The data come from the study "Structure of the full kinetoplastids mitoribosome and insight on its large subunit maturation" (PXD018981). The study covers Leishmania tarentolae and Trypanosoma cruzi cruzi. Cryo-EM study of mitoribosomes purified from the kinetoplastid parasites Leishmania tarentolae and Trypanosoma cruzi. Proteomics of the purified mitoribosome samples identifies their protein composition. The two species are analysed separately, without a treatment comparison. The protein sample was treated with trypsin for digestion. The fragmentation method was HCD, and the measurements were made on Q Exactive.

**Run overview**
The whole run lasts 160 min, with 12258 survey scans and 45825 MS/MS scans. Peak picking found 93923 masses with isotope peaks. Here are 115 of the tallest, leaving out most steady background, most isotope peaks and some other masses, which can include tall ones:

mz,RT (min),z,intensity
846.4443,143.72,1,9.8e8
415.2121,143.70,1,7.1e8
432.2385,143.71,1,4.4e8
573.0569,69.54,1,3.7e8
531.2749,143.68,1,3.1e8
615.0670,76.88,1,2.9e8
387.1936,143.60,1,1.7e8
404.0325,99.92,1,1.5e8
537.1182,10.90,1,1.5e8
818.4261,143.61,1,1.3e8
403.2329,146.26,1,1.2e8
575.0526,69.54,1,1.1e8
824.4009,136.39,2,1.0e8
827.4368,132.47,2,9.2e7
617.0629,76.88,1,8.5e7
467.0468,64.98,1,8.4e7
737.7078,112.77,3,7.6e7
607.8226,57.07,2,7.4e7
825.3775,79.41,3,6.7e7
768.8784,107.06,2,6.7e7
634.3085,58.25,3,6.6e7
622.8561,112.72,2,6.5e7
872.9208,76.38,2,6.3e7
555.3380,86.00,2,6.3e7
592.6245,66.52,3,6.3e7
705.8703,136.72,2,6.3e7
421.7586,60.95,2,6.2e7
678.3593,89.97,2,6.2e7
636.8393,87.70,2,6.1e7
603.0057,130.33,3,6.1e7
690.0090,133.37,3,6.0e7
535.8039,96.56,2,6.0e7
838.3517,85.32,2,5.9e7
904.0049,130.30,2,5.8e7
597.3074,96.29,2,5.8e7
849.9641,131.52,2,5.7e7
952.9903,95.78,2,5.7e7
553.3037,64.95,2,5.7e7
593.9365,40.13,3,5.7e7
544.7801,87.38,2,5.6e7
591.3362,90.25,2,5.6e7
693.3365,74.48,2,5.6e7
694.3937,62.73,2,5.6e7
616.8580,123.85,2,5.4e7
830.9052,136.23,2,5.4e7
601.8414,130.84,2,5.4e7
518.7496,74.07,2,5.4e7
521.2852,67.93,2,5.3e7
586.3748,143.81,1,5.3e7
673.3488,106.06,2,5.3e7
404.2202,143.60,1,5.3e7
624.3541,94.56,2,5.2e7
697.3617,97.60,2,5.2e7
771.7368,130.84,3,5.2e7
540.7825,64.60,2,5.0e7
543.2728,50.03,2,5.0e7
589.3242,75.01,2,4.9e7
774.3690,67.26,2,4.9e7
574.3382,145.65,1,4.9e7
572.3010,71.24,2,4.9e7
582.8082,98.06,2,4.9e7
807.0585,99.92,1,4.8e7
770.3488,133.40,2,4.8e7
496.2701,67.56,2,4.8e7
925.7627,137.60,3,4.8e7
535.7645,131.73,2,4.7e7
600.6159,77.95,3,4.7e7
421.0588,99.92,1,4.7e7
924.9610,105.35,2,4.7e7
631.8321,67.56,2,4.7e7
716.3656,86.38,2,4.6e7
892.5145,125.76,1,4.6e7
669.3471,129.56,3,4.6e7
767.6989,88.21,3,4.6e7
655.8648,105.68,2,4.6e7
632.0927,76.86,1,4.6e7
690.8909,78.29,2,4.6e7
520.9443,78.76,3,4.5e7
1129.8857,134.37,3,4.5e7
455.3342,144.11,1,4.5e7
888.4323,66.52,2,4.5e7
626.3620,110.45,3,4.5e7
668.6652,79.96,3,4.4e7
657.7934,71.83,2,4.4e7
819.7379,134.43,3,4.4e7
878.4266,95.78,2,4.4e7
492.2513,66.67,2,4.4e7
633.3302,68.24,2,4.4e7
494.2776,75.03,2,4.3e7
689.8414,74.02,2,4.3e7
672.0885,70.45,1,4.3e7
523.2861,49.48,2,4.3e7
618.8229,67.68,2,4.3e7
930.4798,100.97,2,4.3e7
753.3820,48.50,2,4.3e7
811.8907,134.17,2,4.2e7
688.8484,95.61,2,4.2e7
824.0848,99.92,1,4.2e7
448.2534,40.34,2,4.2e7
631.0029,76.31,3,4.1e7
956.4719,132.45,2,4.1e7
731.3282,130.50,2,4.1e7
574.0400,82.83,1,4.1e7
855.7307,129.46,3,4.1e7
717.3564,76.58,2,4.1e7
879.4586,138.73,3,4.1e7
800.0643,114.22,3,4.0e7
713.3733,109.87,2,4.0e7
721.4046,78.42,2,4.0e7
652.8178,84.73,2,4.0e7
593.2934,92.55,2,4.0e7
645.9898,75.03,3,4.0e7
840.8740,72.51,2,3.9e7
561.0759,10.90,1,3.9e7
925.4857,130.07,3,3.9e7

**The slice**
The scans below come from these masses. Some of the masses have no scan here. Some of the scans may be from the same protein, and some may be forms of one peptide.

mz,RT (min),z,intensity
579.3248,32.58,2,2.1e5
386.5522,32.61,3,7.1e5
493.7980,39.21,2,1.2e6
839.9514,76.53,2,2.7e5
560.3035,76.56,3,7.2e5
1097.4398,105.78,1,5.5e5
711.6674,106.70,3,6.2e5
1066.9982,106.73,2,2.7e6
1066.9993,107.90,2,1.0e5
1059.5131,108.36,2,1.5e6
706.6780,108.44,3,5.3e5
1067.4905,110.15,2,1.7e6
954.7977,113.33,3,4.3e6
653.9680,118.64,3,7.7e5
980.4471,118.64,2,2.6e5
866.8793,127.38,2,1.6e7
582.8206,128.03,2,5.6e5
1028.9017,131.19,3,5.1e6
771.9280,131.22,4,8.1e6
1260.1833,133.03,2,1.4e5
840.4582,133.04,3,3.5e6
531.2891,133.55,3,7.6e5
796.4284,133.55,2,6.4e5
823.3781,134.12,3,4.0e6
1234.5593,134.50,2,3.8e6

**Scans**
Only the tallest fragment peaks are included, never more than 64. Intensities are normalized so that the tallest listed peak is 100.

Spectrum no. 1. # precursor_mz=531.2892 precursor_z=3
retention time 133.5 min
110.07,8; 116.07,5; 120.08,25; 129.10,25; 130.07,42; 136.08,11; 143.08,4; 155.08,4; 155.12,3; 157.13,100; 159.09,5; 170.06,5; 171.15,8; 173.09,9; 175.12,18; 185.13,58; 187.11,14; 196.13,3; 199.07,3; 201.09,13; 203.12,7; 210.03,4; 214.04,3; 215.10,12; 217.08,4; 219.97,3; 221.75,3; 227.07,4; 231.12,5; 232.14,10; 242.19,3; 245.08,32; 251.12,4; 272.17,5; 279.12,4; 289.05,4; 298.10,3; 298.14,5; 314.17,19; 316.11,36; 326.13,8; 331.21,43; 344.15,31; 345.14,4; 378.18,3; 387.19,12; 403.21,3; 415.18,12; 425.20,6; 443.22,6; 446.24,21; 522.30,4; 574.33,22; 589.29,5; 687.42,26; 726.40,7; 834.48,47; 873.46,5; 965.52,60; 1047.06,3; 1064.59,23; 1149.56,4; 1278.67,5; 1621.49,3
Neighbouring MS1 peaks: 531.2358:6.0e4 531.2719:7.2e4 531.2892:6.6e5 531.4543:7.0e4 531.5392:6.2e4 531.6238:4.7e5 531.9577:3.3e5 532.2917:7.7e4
Marked peaks:
175.12 → y1
232.14 → y2
331.21 → y3
446.24 → y4
574.33 → y5
687.42 → y6
834.48 → y7
965.52 → y8
1064.59 → y9
185.13 → b2
314.17 → b3
157.13 → a2
173.09 → internal AE-CO
187.11 → internal DV-CO
201.09 → internal AE
215.10 → internal DV
217.08 → internal ED-CO
227.07 → internal ED-H2O
242.19 → internal LK
245.08 → internal ED
251.12 → internal MF-CO
279.12 → internal MF
298.10 → internal AED-H2O
316.11 → internal AED
326.13 → internal EDV-H2O
344.15 → internal EDV
378.18 → internal VMF
415.18 → internal AEDV
443.22 → internal EDVV
120.08 → Imm-F
Candidate peptides:
* LAEDVVMFLKDVGR | very high, 99%

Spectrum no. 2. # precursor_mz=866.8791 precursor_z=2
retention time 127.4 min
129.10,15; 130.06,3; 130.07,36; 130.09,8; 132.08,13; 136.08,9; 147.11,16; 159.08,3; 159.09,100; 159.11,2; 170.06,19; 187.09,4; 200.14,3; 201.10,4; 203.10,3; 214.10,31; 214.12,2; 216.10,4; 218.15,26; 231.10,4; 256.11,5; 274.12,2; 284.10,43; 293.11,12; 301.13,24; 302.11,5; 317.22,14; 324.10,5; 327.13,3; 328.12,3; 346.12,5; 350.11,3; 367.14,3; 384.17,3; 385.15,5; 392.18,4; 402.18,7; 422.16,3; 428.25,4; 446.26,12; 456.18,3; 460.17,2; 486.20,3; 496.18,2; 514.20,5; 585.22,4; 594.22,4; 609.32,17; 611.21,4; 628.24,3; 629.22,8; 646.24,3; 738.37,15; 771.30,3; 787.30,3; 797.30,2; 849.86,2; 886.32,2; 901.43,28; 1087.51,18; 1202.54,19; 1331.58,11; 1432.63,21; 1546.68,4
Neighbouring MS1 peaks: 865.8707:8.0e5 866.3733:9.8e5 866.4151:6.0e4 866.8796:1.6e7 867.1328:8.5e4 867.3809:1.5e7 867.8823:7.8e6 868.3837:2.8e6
Marked peaks:
147.11 → y1
218.15 → y2
317.22 → y3
446.26 → y4
609.32 → y5
738.37 → y6
901.43 → y7
1087.51 → y8
1202.54 → y9
1331.58 → y10
1432.63 → y11
1546.68 → y12
301.13 → b2
402.18 → b3
646.24 → b5
129.10 → y1-H2O
130.09 → y1-NH3
200.14 → y2-H2O
428.25 → y4-H2O
284.10 → b2-NH3
384.17 → b3-H2O
385.15 → b3-NH3
514.20 → b4-NH3
628.24 → b5-H2O
629.22 → b5-NH3
203.10 → internal TE-CO
216.10 → internal NT
231.10 → internal TE
274.12 → internal DW-CO
293.11 → internal YE
302.11 → internal DW
328.12 → internal TED-H2O
346.12 → internal TED
392.18 → internal YEV
422.16 → internal EYE
456.18 → internal YEY
460.17 → internal NTED
585.22 → internal YEYE
594.22 → internal EDWY
136.08 → Imm-Y
159.09 → Imm-W
Candidate peptides:
* WNTEDWYEYEVAK | very high, 99%

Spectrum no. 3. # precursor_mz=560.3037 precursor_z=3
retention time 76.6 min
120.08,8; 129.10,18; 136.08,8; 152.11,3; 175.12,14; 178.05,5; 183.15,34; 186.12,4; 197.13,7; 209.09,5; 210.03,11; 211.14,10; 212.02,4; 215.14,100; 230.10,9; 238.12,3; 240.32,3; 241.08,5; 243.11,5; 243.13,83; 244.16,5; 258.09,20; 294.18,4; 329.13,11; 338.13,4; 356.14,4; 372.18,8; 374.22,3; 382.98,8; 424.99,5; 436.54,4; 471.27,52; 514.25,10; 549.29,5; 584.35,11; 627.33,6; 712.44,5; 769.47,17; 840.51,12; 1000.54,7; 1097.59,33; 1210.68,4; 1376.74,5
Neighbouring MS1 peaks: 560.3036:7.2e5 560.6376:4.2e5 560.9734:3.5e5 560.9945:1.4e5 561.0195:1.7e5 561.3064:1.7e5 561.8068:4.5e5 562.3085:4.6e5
Marked peaks:
175.12 → y1
374.22 → y3
471.27 → y4
584.35 → y5
712.44 → y6
769.47 → y7
840.51 → y8
1000.54 → y9
1097.59 → y10
549.29 → y10++
1210.68 → y11
243.13 → b2
372.18 → b3
1376.74 → b13
215.14 → a2
183.15 → internal PL-CO
186.12 → internal GK
211.14 → internal PL
230.10 → internal PC[+57.0215]-CO
258.09 → internal PC[+57.0215]
329.13 → internal PC[+57.0215]A
514.25 → internal PC[+57.0215]AGK
627.33 → internal PC[+57.0215]AGKI
Candidate peptides:
* LEEPLPC[+57.0215]AGKIPAQR | very high, 99%

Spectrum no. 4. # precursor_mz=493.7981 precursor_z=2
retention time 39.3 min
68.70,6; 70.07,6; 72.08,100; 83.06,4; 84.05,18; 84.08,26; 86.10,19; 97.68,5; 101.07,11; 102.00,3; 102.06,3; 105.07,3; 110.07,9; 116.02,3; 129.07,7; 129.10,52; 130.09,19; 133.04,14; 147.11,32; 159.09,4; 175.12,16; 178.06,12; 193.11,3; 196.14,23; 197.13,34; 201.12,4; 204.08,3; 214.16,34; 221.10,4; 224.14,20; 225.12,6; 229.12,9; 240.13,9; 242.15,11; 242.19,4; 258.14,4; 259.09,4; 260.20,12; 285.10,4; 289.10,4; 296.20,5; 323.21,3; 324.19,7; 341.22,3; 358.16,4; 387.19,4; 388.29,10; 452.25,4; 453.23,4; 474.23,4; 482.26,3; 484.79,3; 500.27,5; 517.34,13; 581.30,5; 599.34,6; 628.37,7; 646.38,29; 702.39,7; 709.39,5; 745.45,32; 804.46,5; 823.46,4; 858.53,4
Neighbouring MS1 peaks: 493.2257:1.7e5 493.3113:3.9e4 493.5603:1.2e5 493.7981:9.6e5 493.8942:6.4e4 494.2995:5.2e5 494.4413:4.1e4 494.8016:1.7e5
Marked peaks:
147.11 → y1
260.20 → y2
388.29 → y3
517.34 → y4
646.38 → y5
745.45 → y6
858.53 → y7
242.15 → b2
341.22 → b3
129.10 → y1-H2O
130.09 → y1-NH3
242.19 → y2-H2O
628.37 → y5-H2O
224.14 → b2-H2O
225.12 → b2-NH3
323.21 → b3-H2O
324.19 → b3-NH3
452.25 → b4-H2O
453.23 → b4-NH3
581.30 → b5-H2O
709.39 → b6-H2O
823.46 → b7-NH3
101.07 → a1
214.16 → a2
484.79 → prec-H2O++
201.12 → internal VE-CO
229.12 → internal VE
240.13 → internal EK-H2O
258.14 → internal EK
259.09 → internal EE
358.16 → internal VEE
387.19 → internal EEK
500.27 → internal EEKL
72.08 → Imm-V
84.05 → Imm-E-H2O
84.08 → Imm-K-NH3
86.10 → Imm-L/I
102.06 → Imm-E
Candidate peptides:
* QLVEEKLK | very high, 99%

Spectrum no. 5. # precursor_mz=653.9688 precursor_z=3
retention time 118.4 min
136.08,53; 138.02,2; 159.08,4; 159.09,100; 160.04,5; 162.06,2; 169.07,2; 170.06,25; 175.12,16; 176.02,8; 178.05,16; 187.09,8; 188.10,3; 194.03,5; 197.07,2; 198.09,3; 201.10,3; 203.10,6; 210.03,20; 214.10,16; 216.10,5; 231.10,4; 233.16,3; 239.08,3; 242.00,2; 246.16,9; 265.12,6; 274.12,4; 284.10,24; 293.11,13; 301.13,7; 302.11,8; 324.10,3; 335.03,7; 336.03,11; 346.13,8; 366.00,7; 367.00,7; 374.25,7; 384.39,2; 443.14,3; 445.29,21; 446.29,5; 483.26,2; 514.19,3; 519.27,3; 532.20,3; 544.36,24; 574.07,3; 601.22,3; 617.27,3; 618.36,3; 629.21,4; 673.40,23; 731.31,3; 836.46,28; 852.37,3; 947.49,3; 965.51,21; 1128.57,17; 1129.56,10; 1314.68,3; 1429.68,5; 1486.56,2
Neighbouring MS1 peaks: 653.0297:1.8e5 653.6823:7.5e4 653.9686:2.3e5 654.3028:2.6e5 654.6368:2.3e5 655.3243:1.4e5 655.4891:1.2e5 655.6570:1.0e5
Compared with scan 2, the neutral mass is about 227.14 Da heavier. Recurring here: scan 2's b2. Moved by the same mass: scan 2's y1 to 374.25 (y3 here), y2 to 445.29 (y4 here), y3 to 544.36 (y5 here), y4 to 673.40 (y6 here), y5 to 836.46 (y7 here).
Marked peaks:
175.12 → y1
246.16 → y2
374.25 → y3
445.29 → y4
544.36 → y5
673.40 → y6
836.46 → y7
965.51 → y8
483.26 → y8++
1128.57 → y9
1429.68 → y11
301.13 → b2
947.49 → y8-H2O
284.10 → b2-NH3
514.19 → b4-NH3
629.21 → b5-NH3
188.10 → internal NT-CO
198.09 → internal NT-H2O
203.10 → internal TE-CO
216.10 → internal NT
231.10 → internal TE
265.12 → internal YE-CO
274.12 → internal DW-CO
293.11 → internal YE
302.11 → internal DW
346.13 → internal TED
136.08 → Imm-Y
159.09 → Imm-W
Candidate peptides:
* WNTEDWYEYEVAKAR | very high, 99%

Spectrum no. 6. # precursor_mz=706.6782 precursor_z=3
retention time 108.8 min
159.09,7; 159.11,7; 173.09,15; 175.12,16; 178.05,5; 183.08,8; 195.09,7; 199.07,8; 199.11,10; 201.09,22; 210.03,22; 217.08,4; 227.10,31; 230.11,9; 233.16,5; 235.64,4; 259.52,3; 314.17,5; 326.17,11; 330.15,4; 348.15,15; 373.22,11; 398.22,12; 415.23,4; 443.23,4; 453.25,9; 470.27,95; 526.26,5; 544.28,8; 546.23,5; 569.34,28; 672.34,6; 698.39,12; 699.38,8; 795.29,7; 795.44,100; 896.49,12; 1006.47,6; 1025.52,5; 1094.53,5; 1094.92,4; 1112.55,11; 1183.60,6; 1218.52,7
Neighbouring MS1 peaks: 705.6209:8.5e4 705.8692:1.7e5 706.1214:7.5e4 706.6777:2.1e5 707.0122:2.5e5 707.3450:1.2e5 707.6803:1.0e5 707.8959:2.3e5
Marked peaks:
175.12 → y1
373.22 → y3
470.27 → y4
235.64 → y4++
569.34 → y5
698.39 → y6
795.44 → y7
398.22 → y7++
896.49 → y8
1025.52 → y9
1112.55 → y10
1183.60 → y11
201.09 → b2
348.15 → b3
1006.47 → b9
453.25 → y4-NH3
183.08 → b2-H2O
330.15 → b3-H2O
443.23 → b4-H2O
544.28 → b5-H2O
672.34 → b6-H2O
173.09 → a2
199.07 → internal SE-H2O
199.11 → internal TP
217.08 → internal SE
227.10 → internal PE
230.11 → internal TQ
326.17 → internal PEV
Candidate peptides:
* EAFLTQMNASETPEVPPTR | very high, 99%

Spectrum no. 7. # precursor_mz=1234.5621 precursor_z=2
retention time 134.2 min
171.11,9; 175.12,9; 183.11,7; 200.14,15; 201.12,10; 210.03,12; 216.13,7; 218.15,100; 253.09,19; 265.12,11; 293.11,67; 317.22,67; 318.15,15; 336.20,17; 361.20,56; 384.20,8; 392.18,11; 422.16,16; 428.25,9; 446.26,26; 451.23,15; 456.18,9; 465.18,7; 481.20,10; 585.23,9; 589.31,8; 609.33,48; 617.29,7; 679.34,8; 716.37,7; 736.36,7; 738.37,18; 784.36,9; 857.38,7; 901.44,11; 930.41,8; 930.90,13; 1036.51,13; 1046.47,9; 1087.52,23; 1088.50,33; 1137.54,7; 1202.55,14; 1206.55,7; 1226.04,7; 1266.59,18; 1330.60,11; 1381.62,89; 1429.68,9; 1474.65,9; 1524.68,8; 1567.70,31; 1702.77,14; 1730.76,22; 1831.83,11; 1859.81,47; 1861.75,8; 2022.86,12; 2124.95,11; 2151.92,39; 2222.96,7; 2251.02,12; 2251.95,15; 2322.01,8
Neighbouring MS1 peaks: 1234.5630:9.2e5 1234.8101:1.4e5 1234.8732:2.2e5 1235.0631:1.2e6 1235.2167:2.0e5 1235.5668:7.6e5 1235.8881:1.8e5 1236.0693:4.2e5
Against scan 2, the neutral mass is about 735.37 Da heavier. Shared peaks include that scan's y2, y3, y4, y5, y6, y7, y8 and y9. Moved by the same mass: scan 2's b2 to 1036.51 (b8 here), b3 to 1137.54 (b9 here), b5 to 1381.62 (b11 here).
Marked peaks:
218.15 → y2
317.22 → y3
446.26 → y4
609.33 → y5
738.37 → y6
901.44 → y7
1087.52 → y8
1202.55 → y9
1036.51 → b8
1137.54 → b9
1266.59 → b10
1381.62 → b11
1567.70 → b12
784.36 → b12++
1730.76 → b13
1859.81 → b14
930.41 → b14++
2022.86 → b15
2151.92 → b16
2251.02 → b17
2322.01 → b18
200.14 → y2-H2O
201.12 → y2-NH3
428.25 → y4-H2O
318.15 → b3-H2O
857.38 → b13-NH3++
1702.77 → a13
1226.04 → prec-NH3++
171.11 → internal VA
265.12 → internal YE-CO
293.11 → internal YE
392.18 → internal YEV
422.16 → internal EYE
456.18 → internal YEY
465.18 → internal DWY
930.90 → b14++ isotope
Candidate peptides:
* STFPFRWNTEDWYEYEVAK | very high, 99%

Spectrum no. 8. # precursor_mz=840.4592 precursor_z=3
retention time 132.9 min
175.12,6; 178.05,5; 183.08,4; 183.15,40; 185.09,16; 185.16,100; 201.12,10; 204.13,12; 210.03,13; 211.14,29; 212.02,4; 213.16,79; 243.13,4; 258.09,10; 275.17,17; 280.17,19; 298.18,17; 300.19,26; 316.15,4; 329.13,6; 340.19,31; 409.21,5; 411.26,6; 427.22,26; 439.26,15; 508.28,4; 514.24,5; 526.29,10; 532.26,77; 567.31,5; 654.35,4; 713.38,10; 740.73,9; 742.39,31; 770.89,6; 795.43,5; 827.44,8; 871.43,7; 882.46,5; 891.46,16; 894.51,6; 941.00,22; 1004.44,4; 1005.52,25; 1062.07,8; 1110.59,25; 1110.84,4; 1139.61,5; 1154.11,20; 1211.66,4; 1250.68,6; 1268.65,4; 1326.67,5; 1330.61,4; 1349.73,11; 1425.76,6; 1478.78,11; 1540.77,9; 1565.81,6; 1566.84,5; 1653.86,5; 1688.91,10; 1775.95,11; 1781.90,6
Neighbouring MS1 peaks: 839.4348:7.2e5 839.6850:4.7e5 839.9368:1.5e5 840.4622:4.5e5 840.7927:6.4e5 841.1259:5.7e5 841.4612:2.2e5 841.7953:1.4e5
Marked peaks:
204.13 → y2
275.17 → y3
532.26 → y5
742.39 → y7
871.43 → y8
1326.67 → y12
1425.76 → y13
713.38 → y13++
1540.77 → y14
770.89 → y14++
1653.86 → y15
827.44 → y15++
1781.90 → y16
891.46 → y16++
941.00 → y17++
1005.52 → y18++
1062.07 → y19++
1110.59 → y20++
740.73 → y20+++
1154.11 → y21++
213.16 → b2
300.19 → b3
1250.68 → b12
427.22 → y8-H2O++
882.46 → y16-H2O++
185.16 → a2
183.15 → internal PL-CO
185.09 → internal SP
201.12 → internal LS
211.14 → internal PL
243.13 → internal LE
258.09 → internal PC[+57.0215]
280.17 → internal LSP-H2O
298.18 → internal LSP
329.13 → internal PC[+57.0215]A
340.19 → internal PLE
411.26 → internal LSPL
439.26 → internal PLEV
567.31 → internal PLEVQ
Candidate peptides:
* VLSPLEVQLDVGRLEEPLPC[+57.0215]AGK | very high, 99%

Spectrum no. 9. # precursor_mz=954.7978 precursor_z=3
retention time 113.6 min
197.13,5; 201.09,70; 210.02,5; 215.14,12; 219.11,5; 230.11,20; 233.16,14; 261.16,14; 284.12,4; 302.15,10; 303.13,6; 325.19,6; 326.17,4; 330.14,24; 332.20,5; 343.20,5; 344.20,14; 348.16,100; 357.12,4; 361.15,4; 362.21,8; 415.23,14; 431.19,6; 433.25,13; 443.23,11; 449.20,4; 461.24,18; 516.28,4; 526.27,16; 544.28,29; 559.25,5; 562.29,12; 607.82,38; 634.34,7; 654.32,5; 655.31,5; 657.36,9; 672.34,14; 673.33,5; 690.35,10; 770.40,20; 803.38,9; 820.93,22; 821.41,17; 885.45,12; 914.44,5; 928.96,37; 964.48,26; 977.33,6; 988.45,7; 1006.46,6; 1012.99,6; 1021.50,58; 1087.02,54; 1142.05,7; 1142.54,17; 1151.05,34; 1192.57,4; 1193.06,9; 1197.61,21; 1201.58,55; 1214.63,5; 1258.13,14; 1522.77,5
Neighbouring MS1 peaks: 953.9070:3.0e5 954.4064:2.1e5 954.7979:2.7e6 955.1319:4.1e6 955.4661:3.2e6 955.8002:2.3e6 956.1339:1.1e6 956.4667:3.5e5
Compared with scan 6, the neutral mass is about 744.36 Da heavier. Recurring here: that scan's b2, b3 and b9. Moved by the same mass, divided by the ion's charge: that scan's y4 to 1214.63 (y10 here), y4++ to 607.82 (y10++ here), y7++ to 770.40 (y13++ here).
Marked peaks:
634.34 → y5
1214.63 → y10
607.82 → y10++
657.36 → y11++
770.40 → y13++
820.93 → y14++
885.45 → y15++
928.96 → y16++
964.48 → y17++
1021.50 → y18++
1087.02 → y19++
1151.05 → y20++
1201.58 → y21++
1258.13 → y22++
201.09 → b2
348.16 → b3
461.24 → b4
562.29 → b5
690.35 → b6
1006.46 → b9
1197.61 → y10-NH3
1522.77 → y13-NH3
1012.99 → y18-NH3++
1142.05 → y20-H2O++
1142.54 → y20-NH3++
1192.57 → y21-H2O++
1193.06 → y21-NH3++
330.14 → b3-H2O
443.23 → b4-H2O
544.28 → b5-H2O
672.34 → b6-H2O
673.33 → b6-NH3
803.38 → b7-H2O
988.45 → b9-H2O
433.25 → a4
197.13 → internal VP
215.14 → internal LT
219.11 → internal AF
230.11 → internal TQ
233.16 → internal FL-CO
261.16 → internal FL
325.19 → internal LTQ-H2O
326.17 → internal PEV
332.20 → internal AFL
343.20 → internal LTQ
344.20 → internal FLT-H2O
361.15 → internal TQM
362.21 → internal FLT
Candidate peptides:
* EAFLTQMNASETPEVPPTRETIMNR | very high, 99%

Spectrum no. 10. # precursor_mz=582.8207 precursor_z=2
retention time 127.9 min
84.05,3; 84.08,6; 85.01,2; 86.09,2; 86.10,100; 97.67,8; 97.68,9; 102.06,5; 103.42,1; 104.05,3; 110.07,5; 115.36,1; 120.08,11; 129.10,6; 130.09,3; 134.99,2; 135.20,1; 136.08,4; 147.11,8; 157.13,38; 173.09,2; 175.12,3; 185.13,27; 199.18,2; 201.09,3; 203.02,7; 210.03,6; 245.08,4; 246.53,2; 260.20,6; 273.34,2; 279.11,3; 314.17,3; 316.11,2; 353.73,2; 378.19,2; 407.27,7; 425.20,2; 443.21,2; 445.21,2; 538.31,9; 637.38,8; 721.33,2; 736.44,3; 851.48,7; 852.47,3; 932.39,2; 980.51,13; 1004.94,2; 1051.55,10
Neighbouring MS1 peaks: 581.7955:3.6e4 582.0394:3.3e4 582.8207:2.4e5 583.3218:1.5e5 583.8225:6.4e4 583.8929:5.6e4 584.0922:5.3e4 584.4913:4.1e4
Against scan 1, the neutral mass is about 427.22 Da lighter. Shared peaks include that scan's b2 and b3. Shifted by that mass: that scan's y5 to 147.11 (y1 here), y6 to 260.20 (y2 here), y7 to 407.27 (y3 here), y8 to 538.31 (y4 here), y9 to 637.38 (y5 here).
Marked peaks:
147.11 → y1
260.20 → y2
407.27 → y3
538.31 → y4
637.38 → y5
736.44 → y6
851.48 → y7
980.51 → y8
1051.55 → y9
185.13 → b2
314.17 → b3
129.10 → y1-H2O
130.09 → y1-NH3
157.13 → a2
173.09 → internal AE-CO
201.09 → internal AE
245.08 → internal ED
316.11 → internal AED
378.19 → internal VMF
443.21 → internal EDVV
445.21 → internal DVVM
84.05 → Imm-E-H2O
84.08 → Imm-K-NH3
86.10 → Imm-L/I
102.06 → Imm-E
104.05 → Imm-M
120.08 → Imm-F
Candidate peptides:
* LAEDVVMFLK | very high, 99%

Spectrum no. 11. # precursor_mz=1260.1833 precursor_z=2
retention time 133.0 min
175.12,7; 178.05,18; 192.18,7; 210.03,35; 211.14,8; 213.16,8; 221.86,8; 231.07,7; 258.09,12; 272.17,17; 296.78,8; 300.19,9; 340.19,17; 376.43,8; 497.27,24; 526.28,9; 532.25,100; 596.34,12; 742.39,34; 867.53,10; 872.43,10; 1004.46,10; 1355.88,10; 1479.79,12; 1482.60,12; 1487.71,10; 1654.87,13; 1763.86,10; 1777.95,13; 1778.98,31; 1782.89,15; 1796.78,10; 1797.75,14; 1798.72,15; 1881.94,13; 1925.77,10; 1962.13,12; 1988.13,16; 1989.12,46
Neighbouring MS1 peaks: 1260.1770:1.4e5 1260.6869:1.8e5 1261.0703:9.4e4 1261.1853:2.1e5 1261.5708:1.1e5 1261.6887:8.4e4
Same neutral mass as scan 8, at another charge and at about the same time. The peaks in common include scan 8's b2, b3, y5 and y7.
Marked peaks:
532.25 → y5
742.39 → y7
213.16 → b2
300.19 → b3
1777.95 → b16
1988.13 → b18
340.19 → internal PLE
Candidate peptides:
* VLSPLEVQLDVGRLEEPLPC[+57.0215]AGK | low, 60%

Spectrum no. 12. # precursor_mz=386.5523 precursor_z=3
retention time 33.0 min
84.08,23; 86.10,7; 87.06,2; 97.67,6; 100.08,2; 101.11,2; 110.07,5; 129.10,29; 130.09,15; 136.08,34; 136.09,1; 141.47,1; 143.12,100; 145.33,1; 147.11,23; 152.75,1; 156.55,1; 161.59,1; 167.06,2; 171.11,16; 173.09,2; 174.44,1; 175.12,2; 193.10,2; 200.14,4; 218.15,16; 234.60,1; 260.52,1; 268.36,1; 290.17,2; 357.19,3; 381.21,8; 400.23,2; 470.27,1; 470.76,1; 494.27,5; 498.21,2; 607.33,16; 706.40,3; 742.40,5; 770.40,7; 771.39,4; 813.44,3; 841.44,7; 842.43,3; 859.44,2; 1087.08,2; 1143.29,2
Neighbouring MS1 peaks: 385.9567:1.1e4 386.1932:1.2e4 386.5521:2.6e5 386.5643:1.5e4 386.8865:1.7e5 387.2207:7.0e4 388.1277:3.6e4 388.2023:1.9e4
Marked peaks:
147.11 → y1
218.15 → y2
381.21 → y3
494.27 → y8++
171.11 → b2
470.76 → b8++
129.10 → y1-H2O
130.09 → y1-NH3
200.14 → y2-H2O
143.12 → a2
357.19 → internal AER
470.27 → internal AERL
84.08 → Imm-K-NH3
86.10 → Imm-L/I
101.11 → Imm-K
110.07 → Imm-H
136.08 → Imm-Y
Candidate peptides:
* AVAERLHYAK | high, 90%

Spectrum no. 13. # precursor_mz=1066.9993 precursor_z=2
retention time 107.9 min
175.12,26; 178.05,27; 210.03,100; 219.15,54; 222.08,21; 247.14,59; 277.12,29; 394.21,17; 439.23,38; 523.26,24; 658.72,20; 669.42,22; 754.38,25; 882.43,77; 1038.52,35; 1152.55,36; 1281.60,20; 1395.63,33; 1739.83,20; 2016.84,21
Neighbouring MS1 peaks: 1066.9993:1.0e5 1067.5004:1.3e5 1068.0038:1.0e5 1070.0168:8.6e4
Marked peaks:
175.12 → y1
439.23 → y3
754.38 → y6
882.43 → y8
1038.52 → y10
1152.55 → y11
1281.60 → y12
1395.63 → y13
247.14 → b2
394.21 → b3
523.26 → b4
219.15 → a2
277.12 → internal FE
Candidate peptides:
* FVFENTNENGVGASEVTYR | very high, 99%

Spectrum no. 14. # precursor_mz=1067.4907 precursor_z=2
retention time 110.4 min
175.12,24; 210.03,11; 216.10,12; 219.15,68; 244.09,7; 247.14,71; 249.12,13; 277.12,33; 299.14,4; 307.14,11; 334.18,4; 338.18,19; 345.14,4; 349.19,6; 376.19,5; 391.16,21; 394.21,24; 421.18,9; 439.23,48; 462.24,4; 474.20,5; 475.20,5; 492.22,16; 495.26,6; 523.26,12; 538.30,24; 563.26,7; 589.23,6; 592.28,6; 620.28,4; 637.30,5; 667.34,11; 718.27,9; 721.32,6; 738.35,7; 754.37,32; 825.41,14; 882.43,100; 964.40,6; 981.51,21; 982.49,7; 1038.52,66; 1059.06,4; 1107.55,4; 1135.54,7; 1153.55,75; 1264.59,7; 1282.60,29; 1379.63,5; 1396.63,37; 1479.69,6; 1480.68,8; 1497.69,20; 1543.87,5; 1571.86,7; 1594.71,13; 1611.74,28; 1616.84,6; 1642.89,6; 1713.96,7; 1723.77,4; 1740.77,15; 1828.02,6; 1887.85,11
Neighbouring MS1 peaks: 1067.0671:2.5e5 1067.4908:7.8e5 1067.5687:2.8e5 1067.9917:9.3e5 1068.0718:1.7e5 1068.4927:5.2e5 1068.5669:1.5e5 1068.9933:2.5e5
Compared with scan 13, this peptide measures about 0.98 Da heavier. The peaks in common include that scan's b2, b3, b4, y1, y3, y6, y8 and y10. Moved by the same mass: scan 13's y11 to 1153.55, y12 to 1282.60, y13 to 1396.63.
Marked peaks:
175.12 → y1
338.18 → y2
439.23 → y3
538.30 → y4
667.34 → y5
754.37 → y6
825.41 → y7
882.43 → y8
981.51 → y9
1038.52 → y10
1153.55 → y11
1282.60 → y12
1396.63 → y13
1497.69 → y14
1611.74 → y15
1740.77 → y16
1887.85 → y17
247.14 → b2
394.21 → b3
523.26 → b4
637.30 → b5
738.35 → b6
1135.54 → y11-H2O
1264.59 → y12-H2O
1479.69 → y14-H2O
1594.71 → y15-NH3
620.28 → b5-NH3
721.32 → b6-NH3
964.40 → b8-NH3
219.15 → a2
495.26 → a4
216.10 → internal NT
244.09 → internal EN
249.12 → internal FE-CO
277.12 → internal FE
345.14 → internal ENT
376.19 → internal VFE
391.16 → internal FEN
1480.68 → y14-H2O isotope
Candidate peptides:
* FVFENTNEN[+0.9840]GVGASEVTYR | very high, 99%

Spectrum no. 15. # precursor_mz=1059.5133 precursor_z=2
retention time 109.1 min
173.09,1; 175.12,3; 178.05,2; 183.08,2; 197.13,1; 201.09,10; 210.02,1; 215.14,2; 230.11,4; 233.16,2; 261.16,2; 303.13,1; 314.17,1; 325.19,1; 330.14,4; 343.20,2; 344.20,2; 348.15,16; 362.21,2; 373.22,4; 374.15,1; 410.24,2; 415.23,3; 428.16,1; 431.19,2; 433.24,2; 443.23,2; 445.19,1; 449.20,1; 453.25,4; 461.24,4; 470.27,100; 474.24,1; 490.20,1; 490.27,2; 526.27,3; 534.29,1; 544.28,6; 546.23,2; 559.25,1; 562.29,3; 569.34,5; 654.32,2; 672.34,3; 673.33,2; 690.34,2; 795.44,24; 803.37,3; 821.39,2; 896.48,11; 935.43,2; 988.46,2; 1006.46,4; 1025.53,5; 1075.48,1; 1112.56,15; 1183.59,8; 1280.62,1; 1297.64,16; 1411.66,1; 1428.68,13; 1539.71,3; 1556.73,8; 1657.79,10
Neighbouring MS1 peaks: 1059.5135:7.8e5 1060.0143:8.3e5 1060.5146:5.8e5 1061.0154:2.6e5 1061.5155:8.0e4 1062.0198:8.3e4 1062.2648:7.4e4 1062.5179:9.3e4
Same neutral mass as scan 6, at another charge and at about the same time. The peaks in common include that scan's y3, y4, y5, y7, y8, y9, y10 and y11.
Marked peaks:
175.12 → y1
373.22 → y3
470.27 → y4
569.34 → y5
795.44 → y7
896.48 → y8
1025.53 → y9
1112.56 → y10
1183.59 → y11
1297.64 → y12
1428.68 → y13
1556.73 → y14
1657.79 → y15
201.09 → b2
348.15 → b3
461.24 → b4
562.29 → b5
690.34 → b6
821.39 → b7
935.43 → b8
1006.46 → b9
453.25 → y4-NH3
1280.62 → y12-NH3
1411.66 → y13-NH3
1539.71 → y14-NH3
183.08 → b2-H2O
330.14 → b3-H2O
443.23 → b4-H2O
544.28 → b5-H2O
672.34 → b6-H2O
803.37 → b7-H2O
988.46 → b9-H2O
1075.48 → b10-H2O
173.09 → a2
433.24 → a4
534.29 → a5
197.13 → internal VP
215.14 → internal LT
230.11 → internal TQ
233.16 → internal FL-CO
261.16 → internal FL
325.19 → internal LTQ-H2O
343.20 → internal LTQ
344.20 → internal FLT-H2O
362.21 → internal FLT
374.15 → internal QMN
445.19 → internal QMNA
474.24 → internal LTQM
490.27 → internal FLTQ
Candidate peptides:
* EAFLTQMNASETPEVPPTR | very high, 99%

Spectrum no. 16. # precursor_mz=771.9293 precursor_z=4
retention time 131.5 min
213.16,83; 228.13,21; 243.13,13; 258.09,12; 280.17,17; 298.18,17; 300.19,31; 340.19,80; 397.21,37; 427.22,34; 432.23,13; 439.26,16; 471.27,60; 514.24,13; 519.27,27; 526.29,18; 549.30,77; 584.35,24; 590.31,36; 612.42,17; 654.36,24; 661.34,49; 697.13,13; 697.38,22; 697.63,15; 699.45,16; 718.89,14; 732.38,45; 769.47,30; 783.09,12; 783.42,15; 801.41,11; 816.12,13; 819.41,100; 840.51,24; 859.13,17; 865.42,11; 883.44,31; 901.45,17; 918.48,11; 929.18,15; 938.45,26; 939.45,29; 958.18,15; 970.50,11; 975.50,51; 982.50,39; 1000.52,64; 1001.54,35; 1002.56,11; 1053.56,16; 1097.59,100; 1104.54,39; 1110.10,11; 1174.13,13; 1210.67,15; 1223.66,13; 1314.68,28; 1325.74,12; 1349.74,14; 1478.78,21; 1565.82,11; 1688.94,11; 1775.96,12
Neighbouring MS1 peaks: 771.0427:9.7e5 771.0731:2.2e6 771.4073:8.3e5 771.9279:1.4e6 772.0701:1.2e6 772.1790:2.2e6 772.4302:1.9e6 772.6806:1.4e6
Compared with scan 8, this peptide measures about 565.33 Da heavier. Recurring here: scan 8's b2 and b3. Shifted by that mass, divided by the ion's charge: scan 8's y2 to 769.47 (y7 here), y3 to 840.51 (y8 here), y5 to 1097.59 (y10 here), y14++ to 1053.56 (y19++ here), y15++ to 1110.10 (y20++ here).
Marked peaks:
471.27 → y4
584.35 → y5
769.47 → y7
840.51 → y8
1097.59 → y10
549.30 → y10++
1210.67 → y11
654.36 → y12++
718.89 → y13++
1565.82 → y14
783.42 → y14++
1053.56 → y19++
1110.10 → y20++
1174.13 → y21++
783.09 → y21+++
1223.66 → y22++
816.12 → y22+++
859.13 → y23+++
929.18 → y25+++
697.13 → y25++++
958.18 → y26+++
213.16 → b2
300.19 → b3
280.17 → internal LSP-H2O
298.18 → internal LSP
340.19 → internal PLE
427.22 → internal SPLE
439.26 → internal PLEV
514.24 → internal PC[+57.0215]AGK
697.38 → y25++++ isotope
697.63 → y25++++ 2nd isotope
Candidate peptides:
* VLSPLEVQLDVGRLEEPLPC[+57.0215]AGKIPAQR | very high, 99%

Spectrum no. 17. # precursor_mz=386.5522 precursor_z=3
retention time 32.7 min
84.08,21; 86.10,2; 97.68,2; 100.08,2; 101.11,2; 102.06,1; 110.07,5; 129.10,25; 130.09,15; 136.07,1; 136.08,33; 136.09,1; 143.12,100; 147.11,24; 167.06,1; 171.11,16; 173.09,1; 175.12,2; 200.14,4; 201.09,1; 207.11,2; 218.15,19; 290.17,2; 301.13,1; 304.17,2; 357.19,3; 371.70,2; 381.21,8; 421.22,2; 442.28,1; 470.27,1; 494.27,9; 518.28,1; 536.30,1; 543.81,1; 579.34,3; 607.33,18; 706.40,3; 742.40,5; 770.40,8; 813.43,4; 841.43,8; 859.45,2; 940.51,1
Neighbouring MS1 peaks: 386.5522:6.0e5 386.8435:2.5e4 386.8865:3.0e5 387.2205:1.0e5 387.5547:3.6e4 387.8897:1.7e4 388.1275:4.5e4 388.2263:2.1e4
The same precursor as scan 12 and at about the same time. Shared peaks include that scan's b2, y1, y2, y3 and y8++.
Marked peaks:
147.11 → y1
218.15 → y2
381.21 → y3
518.28 → y4
494.27 → y8++
543.81 → y9++
171.11 → b2
940.51 → b8
129.10 → y1-H2O
130.09 → y1-NH3
200.14 → y2-H2O
143.12 → a2
173.09 → internal AE-CO
201.09 → internal AE
301.13 → internal HY
357.19 → internal AER
470.27 → internal AERL
536.30 → internal ERLH
84.08 → Imm-K-NH3
86.10 → Imm-L/I
101.11 → Imm-K
102.06 → Imm-E
110.07 → Imm-H
136.08 → Imm-Y
Candidate peptides:
* AVAERLHYAK | very high, 99%

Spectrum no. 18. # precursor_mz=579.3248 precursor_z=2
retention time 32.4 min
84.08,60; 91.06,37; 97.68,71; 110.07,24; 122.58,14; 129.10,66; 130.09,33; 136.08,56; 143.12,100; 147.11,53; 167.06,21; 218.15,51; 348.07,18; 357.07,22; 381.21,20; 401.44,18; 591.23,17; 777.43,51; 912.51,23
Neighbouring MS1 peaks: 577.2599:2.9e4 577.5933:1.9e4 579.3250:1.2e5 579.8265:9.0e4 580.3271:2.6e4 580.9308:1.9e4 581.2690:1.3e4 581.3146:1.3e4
Same neutral mass as scan 12, in a different charge state. The peaks in common include that scan's y1, y2 and y3.
Marked peaks:
147.11 → y1
218.15 → y2
381.21 → y3
777.43 → b7
129.10 → y1-H2O
130.09 → y1-NH3
143.12 → a2
84.08 → Imm-K-NH3
110.07 → Imm-H
136.08 → Imm-Y
Candidate peptides:
* AVAERLHYAK | high, 90%

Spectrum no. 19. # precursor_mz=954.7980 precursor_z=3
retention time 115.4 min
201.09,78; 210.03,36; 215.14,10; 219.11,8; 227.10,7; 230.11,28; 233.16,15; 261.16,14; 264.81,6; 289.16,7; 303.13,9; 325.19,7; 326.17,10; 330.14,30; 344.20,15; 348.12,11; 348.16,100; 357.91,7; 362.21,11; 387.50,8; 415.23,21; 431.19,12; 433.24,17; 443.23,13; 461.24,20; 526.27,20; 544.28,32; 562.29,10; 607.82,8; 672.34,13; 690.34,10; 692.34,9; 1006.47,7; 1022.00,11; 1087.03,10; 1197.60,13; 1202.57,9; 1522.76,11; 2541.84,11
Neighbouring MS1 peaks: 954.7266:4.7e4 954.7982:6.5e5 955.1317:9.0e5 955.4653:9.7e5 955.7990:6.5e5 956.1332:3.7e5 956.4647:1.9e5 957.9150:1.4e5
The same precursor as scan 9, but 2 min later. Recurring here: scan 9's b2, b3, b4, b5, b6, b9, y10++ and y19++.
Marked peaks:
289.16 → y2
607.82 → y10++
1087.03 → y19++
201.09 → b2
348.16 → b3
461.24 → b4
562.29 → b5
690.34 → b6
1006.47 → b9
1197.60 → y10-NH3
1522.76 → y13-NH3
330.14 → b3-H2O
443.23 → b4-H2O
544.28 → b5-H2O
672.34 → b6-H2O
433.24 → a4
215.14 → internal LT
219.11 → internal AF
227.10 → internal PE
230.11 → internal TQ
233.16 → internal FL-CO
261.16 → internal FL
326.17 → internal PEV
344.20 → internal FLT-H2O
362.21 → internal FLT
Candidate peptides:
* EAFLTQMNASETPEVPPTRETIMNR | high, 90%

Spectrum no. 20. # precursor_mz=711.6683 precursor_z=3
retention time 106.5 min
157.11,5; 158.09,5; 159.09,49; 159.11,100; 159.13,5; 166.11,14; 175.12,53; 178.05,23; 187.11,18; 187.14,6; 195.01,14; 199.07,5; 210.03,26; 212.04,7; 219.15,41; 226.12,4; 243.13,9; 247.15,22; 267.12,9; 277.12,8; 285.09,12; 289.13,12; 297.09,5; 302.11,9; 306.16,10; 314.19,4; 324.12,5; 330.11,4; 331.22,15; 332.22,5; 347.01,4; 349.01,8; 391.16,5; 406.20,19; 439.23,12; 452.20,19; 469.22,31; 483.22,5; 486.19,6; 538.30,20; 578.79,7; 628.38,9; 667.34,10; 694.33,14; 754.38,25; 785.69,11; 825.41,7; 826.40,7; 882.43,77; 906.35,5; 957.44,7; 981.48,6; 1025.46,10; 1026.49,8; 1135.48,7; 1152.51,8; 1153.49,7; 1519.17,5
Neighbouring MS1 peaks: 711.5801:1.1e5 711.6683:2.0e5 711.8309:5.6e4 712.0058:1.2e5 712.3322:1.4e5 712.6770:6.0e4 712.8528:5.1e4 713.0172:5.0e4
The same neutral mass as scan 13, at another charge. Shared peaks include scan 13's b2, y1, y3, y6 and y8.
Marked peaks:
175.12 → y1
439.23 → y3
538.30 → y4
667.34 → y5
754.38 → y6
825.41 → y7
882.43 → y8
981.48 → y9
247.15 → b2
1152.51 → b10
157.11 → y1-H2O
158.09 → y1-NH3
1135.48 → b10-NH3
219.15 → a2
391.16 → internal FEN
Candidate peptides:
* FVFENTNENGVGASEVTYR | very high, 99%

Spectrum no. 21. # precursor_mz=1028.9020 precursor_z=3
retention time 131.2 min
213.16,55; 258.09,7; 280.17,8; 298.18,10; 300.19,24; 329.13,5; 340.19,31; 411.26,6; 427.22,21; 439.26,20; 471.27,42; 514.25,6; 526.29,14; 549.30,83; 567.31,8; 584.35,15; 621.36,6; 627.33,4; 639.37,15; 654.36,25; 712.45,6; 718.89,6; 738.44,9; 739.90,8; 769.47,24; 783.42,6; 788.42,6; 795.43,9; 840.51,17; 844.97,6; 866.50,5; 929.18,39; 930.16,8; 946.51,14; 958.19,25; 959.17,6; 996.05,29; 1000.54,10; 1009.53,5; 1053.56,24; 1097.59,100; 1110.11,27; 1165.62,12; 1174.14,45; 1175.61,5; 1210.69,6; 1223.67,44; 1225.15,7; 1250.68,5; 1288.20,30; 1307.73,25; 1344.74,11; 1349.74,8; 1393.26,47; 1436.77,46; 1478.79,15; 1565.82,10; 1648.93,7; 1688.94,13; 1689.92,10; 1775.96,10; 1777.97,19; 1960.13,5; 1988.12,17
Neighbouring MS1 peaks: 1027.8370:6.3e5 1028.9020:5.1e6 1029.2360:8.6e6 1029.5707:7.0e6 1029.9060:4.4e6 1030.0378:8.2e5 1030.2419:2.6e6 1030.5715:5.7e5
The same neutral mass as scan 16, in a different charge state and at about the same time. Recurring here: scan 16's y14, y14++, y19++, y20++, y21++, y22++, y25+++ and y26+++.
Marked peaks:
471.27 → y4
584.35 → y5
712.45 → y6
769.47 → y7
840.51 → y8
1000.54 → y9
1097.59 → y10
549.30 → y10++
1210.69 → y11
1307.73 → y12
654.36 → y12++
1436.77 → y13
718.89 → y13++
1565.82 → y14
783.42 → y14++
946.51 → y17++
996.05 → y18++
1053.56 → y19++
1110.11 → y20++
1174.14 → y21++
1223.67 → y22++
1288.20 → y23++
1344.74 → y24++
1393.26 → y25++
929.18 → y25+++
958.19 → y26+++
213.16 → b2
300.19 → b3
639.37 → b6
738.44 → b7
866.50 → b8
1648.93 → b15
1777.97 → b16
1988.12 → b18
1165.62 → y21-NH3++
621.36 → b6-H2O
258.09 → internal PC[+57.0215]
280.17 → internal LSP-H2O
298.18 → internal LSP
329.13 → internal PC[+57.0215]A
340.19 → internal PLE
411.26 → internal LSPL
427.22 → internal SPLE
439.26 → internal PLEV
514.25 → internal PC[+57.0215]AGK
567.31 → internal PLEVQ
627.33 → internal PC[+57.0215]AGKI
Candidate peptides:
* VLSPLEVQLDVGRLEEPLPC[+57.0215]AGKIPAQR | very high, 99%

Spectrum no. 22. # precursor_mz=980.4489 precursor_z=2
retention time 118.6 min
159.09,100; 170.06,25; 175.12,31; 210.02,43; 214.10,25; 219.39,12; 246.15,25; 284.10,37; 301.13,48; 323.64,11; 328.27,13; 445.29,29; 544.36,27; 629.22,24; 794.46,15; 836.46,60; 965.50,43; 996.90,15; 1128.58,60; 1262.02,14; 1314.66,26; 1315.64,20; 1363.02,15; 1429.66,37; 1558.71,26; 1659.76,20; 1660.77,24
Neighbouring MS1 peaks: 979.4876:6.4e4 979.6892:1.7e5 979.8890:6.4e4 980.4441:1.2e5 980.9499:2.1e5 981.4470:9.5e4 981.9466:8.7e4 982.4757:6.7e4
The same neutral mass as scan 5, in a different charge state and at about the same time. Recurring here: that scan's y1, y2, y4, y5, y7, y8, y9 and y11.
Marked peaks:
175.12 → y1
246.15 → y2
445.29 → y4
544.36 → y5
836.46 → y7
965.50 → y8
1128.58 → y9
1314.66 → y10
1429.66 → y11
1558.71 → y12
1659.76 → y13
301.13 → b2
284.10 → b2-NH3
629.22 → b5-NH3
159.09 → Imm-W
1660.77 → y13 isotope
Candidate peptides:
* WNTEDWYEYEVAKAR | very high, 99%

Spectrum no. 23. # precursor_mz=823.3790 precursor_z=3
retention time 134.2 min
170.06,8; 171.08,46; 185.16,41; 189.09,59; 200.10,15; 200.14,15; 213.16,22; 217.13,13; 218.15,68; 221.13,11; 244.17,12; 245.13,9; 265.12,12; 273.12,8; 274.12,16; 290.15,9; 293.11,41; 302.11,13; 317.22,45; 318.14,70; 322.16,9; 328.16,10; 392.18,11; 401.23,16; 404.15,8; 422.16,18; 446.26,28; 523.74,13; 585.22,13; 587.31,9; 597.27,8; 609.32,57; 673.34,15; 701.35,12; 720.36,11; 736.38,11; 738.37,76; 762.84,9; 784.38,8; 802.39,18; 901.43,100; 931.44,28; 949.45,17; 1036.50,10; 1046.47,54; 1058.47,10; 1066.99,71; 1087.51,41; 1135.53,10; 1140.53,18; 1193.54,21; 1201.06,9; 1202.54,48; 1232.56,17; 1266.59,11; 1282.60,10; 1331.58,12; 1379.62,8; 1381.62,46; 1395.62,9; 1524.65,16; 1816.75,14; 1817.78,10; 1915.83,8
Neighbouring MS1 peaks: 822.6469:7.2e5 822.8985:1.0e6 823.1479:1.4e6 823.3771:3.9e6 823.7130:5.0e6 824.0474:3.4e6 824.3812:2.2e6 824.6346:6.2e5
The same neutral mass as scan 7, in a different charge state and at about the same time. The peaks in common include that scan's y2, y3, y4, y5, y6, y7, y8 and y9.
Marked peaks:
218.15 → y2
317.22 → y3
446.26 → y4
609.32 → y5
738.37 → y6
901.43 → y7
1087.51 → y8
1202.54 → y9
1331.58 → y10
1066.99 → y16++
1140.53 → y17++
189.09 → b2
736.38 → b6
1036.50 → b8
1266.59 → b10
1381.62 → b11
200.14 → y2-H2O
720.36 → y6-H2O
1058.47 → y16-NH3++
171.08 → b2-H2O
318.14 → b3-H2O
217.13 → internal FP-CO
245.13 → internal FP
265.12 → internal YE-CO
274.12 → internal DW-CO
293.11 → internal YE
302.11 → internal DW
392.18 → internal YEV
401.23 → internal PFR
404.15 → internal EYE-H2O
422.16 → internal EYE
585.22 → internal YEYE
587.31 → internal PFRW
701.35 → internal PFRWN
Candidate peptides:
* STFPFRWNTEDWYEYEVAK | very high, 99%

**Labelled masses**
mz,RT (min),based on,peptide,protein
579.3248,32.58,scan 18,AVAERLHYAK,Uncharacterized protein (A0A640KW45)
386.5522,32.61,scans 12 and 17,AVAERLHYAK,Uncharacterized protein (A0A640KW45)
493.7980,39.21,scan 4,QLVEEKLK,Uncharacterized protein (A0A640KW45)
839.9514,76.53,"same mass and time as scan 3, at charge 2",LEEPLPC[+57.0215]AGKIPAQR,Uncharacterized protein (A0A640KW45)
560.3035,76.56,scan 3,LEEPLPC[+57.0215]AGKIPAQR,Uncharacterized protein (A0A640KW45)
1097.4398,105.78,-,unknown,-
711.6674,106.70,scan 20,FVFENTNENGVGASEVTYR,Uncharacterized protein (A0A640KW45)
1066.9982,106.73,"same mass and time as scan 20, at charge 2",FVFENTNENGVGASEVTYR,Uncharacterized protein (A0A640KW45)
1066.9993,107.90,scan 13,FVFENTNENGVGASEVTYR,Uncharacterized protein (A0A640KW45)
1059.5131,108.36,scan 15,EAFLTQMNASETPEVPPTR,Uncharacterized protein (A0A640KW45)
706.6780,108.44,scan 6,EAFLTQMNASETPEVPPTR,Uncharacterized protein (A0A640KW45)
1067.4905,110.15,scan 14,FVFENTNEN[+0.9840]GVGASEVTYR,Uncharacterized protein (A0A640KW45)
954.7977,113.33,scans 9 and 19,EAFLTQMNASETPEVPPTRETIMNR,Uncharacterized protein (A0A640KW45)
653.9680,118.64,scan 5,WNTEDWYEYEVAKAR,Uncharacterized protein (A0A640KW45)
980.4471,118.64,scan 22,WNTEDWYEYEVAKAR,Uncharacterized protein (A0A640KW45)
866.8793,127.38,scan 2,WNTEDWYEYEVAK,Uncharacterized protein (A0A640KW45)
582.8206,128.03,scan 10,LAEDVVMFLK,Uncharacterized protein (A0A640KW45)
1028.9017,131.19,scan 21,VLSPLEVQLDVGRLEEPLPC[+57.0215]AGKIPAQR,Uncharacterized protein (A0A640KW45)
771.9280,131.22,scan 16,VLSPLEVQLDVGRLEEPLPC[+57.0215]AGKIPAQR,Uncharacterized protein (A0A640KW45)
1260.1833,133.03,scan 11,VLSPLEVQLDVGRLEEPLPC[+57.0215]AGK (uncertain),"Uncharacterized protein (A0A640KW45), if the peptide is right"
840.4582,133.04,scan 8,VLSPLEVQLDVGRLEEPLPC[+57.0215]AGK,Uncharacterized protein (A0A640KW45)
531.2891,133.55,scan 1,LAEDVVMFLKDVGR,Uncharacterized protein (A0A640KW45)
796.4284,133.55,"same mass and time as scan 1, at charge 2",LAEDVVMFLKDVGR,Uncharacterized protein (A0A640KW45)
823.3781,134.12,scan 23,STFPFRWNTEDWYEYEVAK,Uncharacterized protein (A0A640KW45)
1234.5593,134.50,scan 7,STFPFRWNTEDWYEYEVAK,Uncharacterized protein (A0A640KW45)

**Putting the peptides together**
- Scans 1, 2, 3, 4, 5, 6, 7, 8, 9, 10, 12, 13, 14, 15, 16, 17, 18, 19, 20, 21, 22 and 23: 13 peptides of Uncharacterized protein (LtaPh_3300100, A0A640KW45). These scans cover residues 140-223, 227-245 and 259-280 of its 505 residues. Scan 11 may belong here too.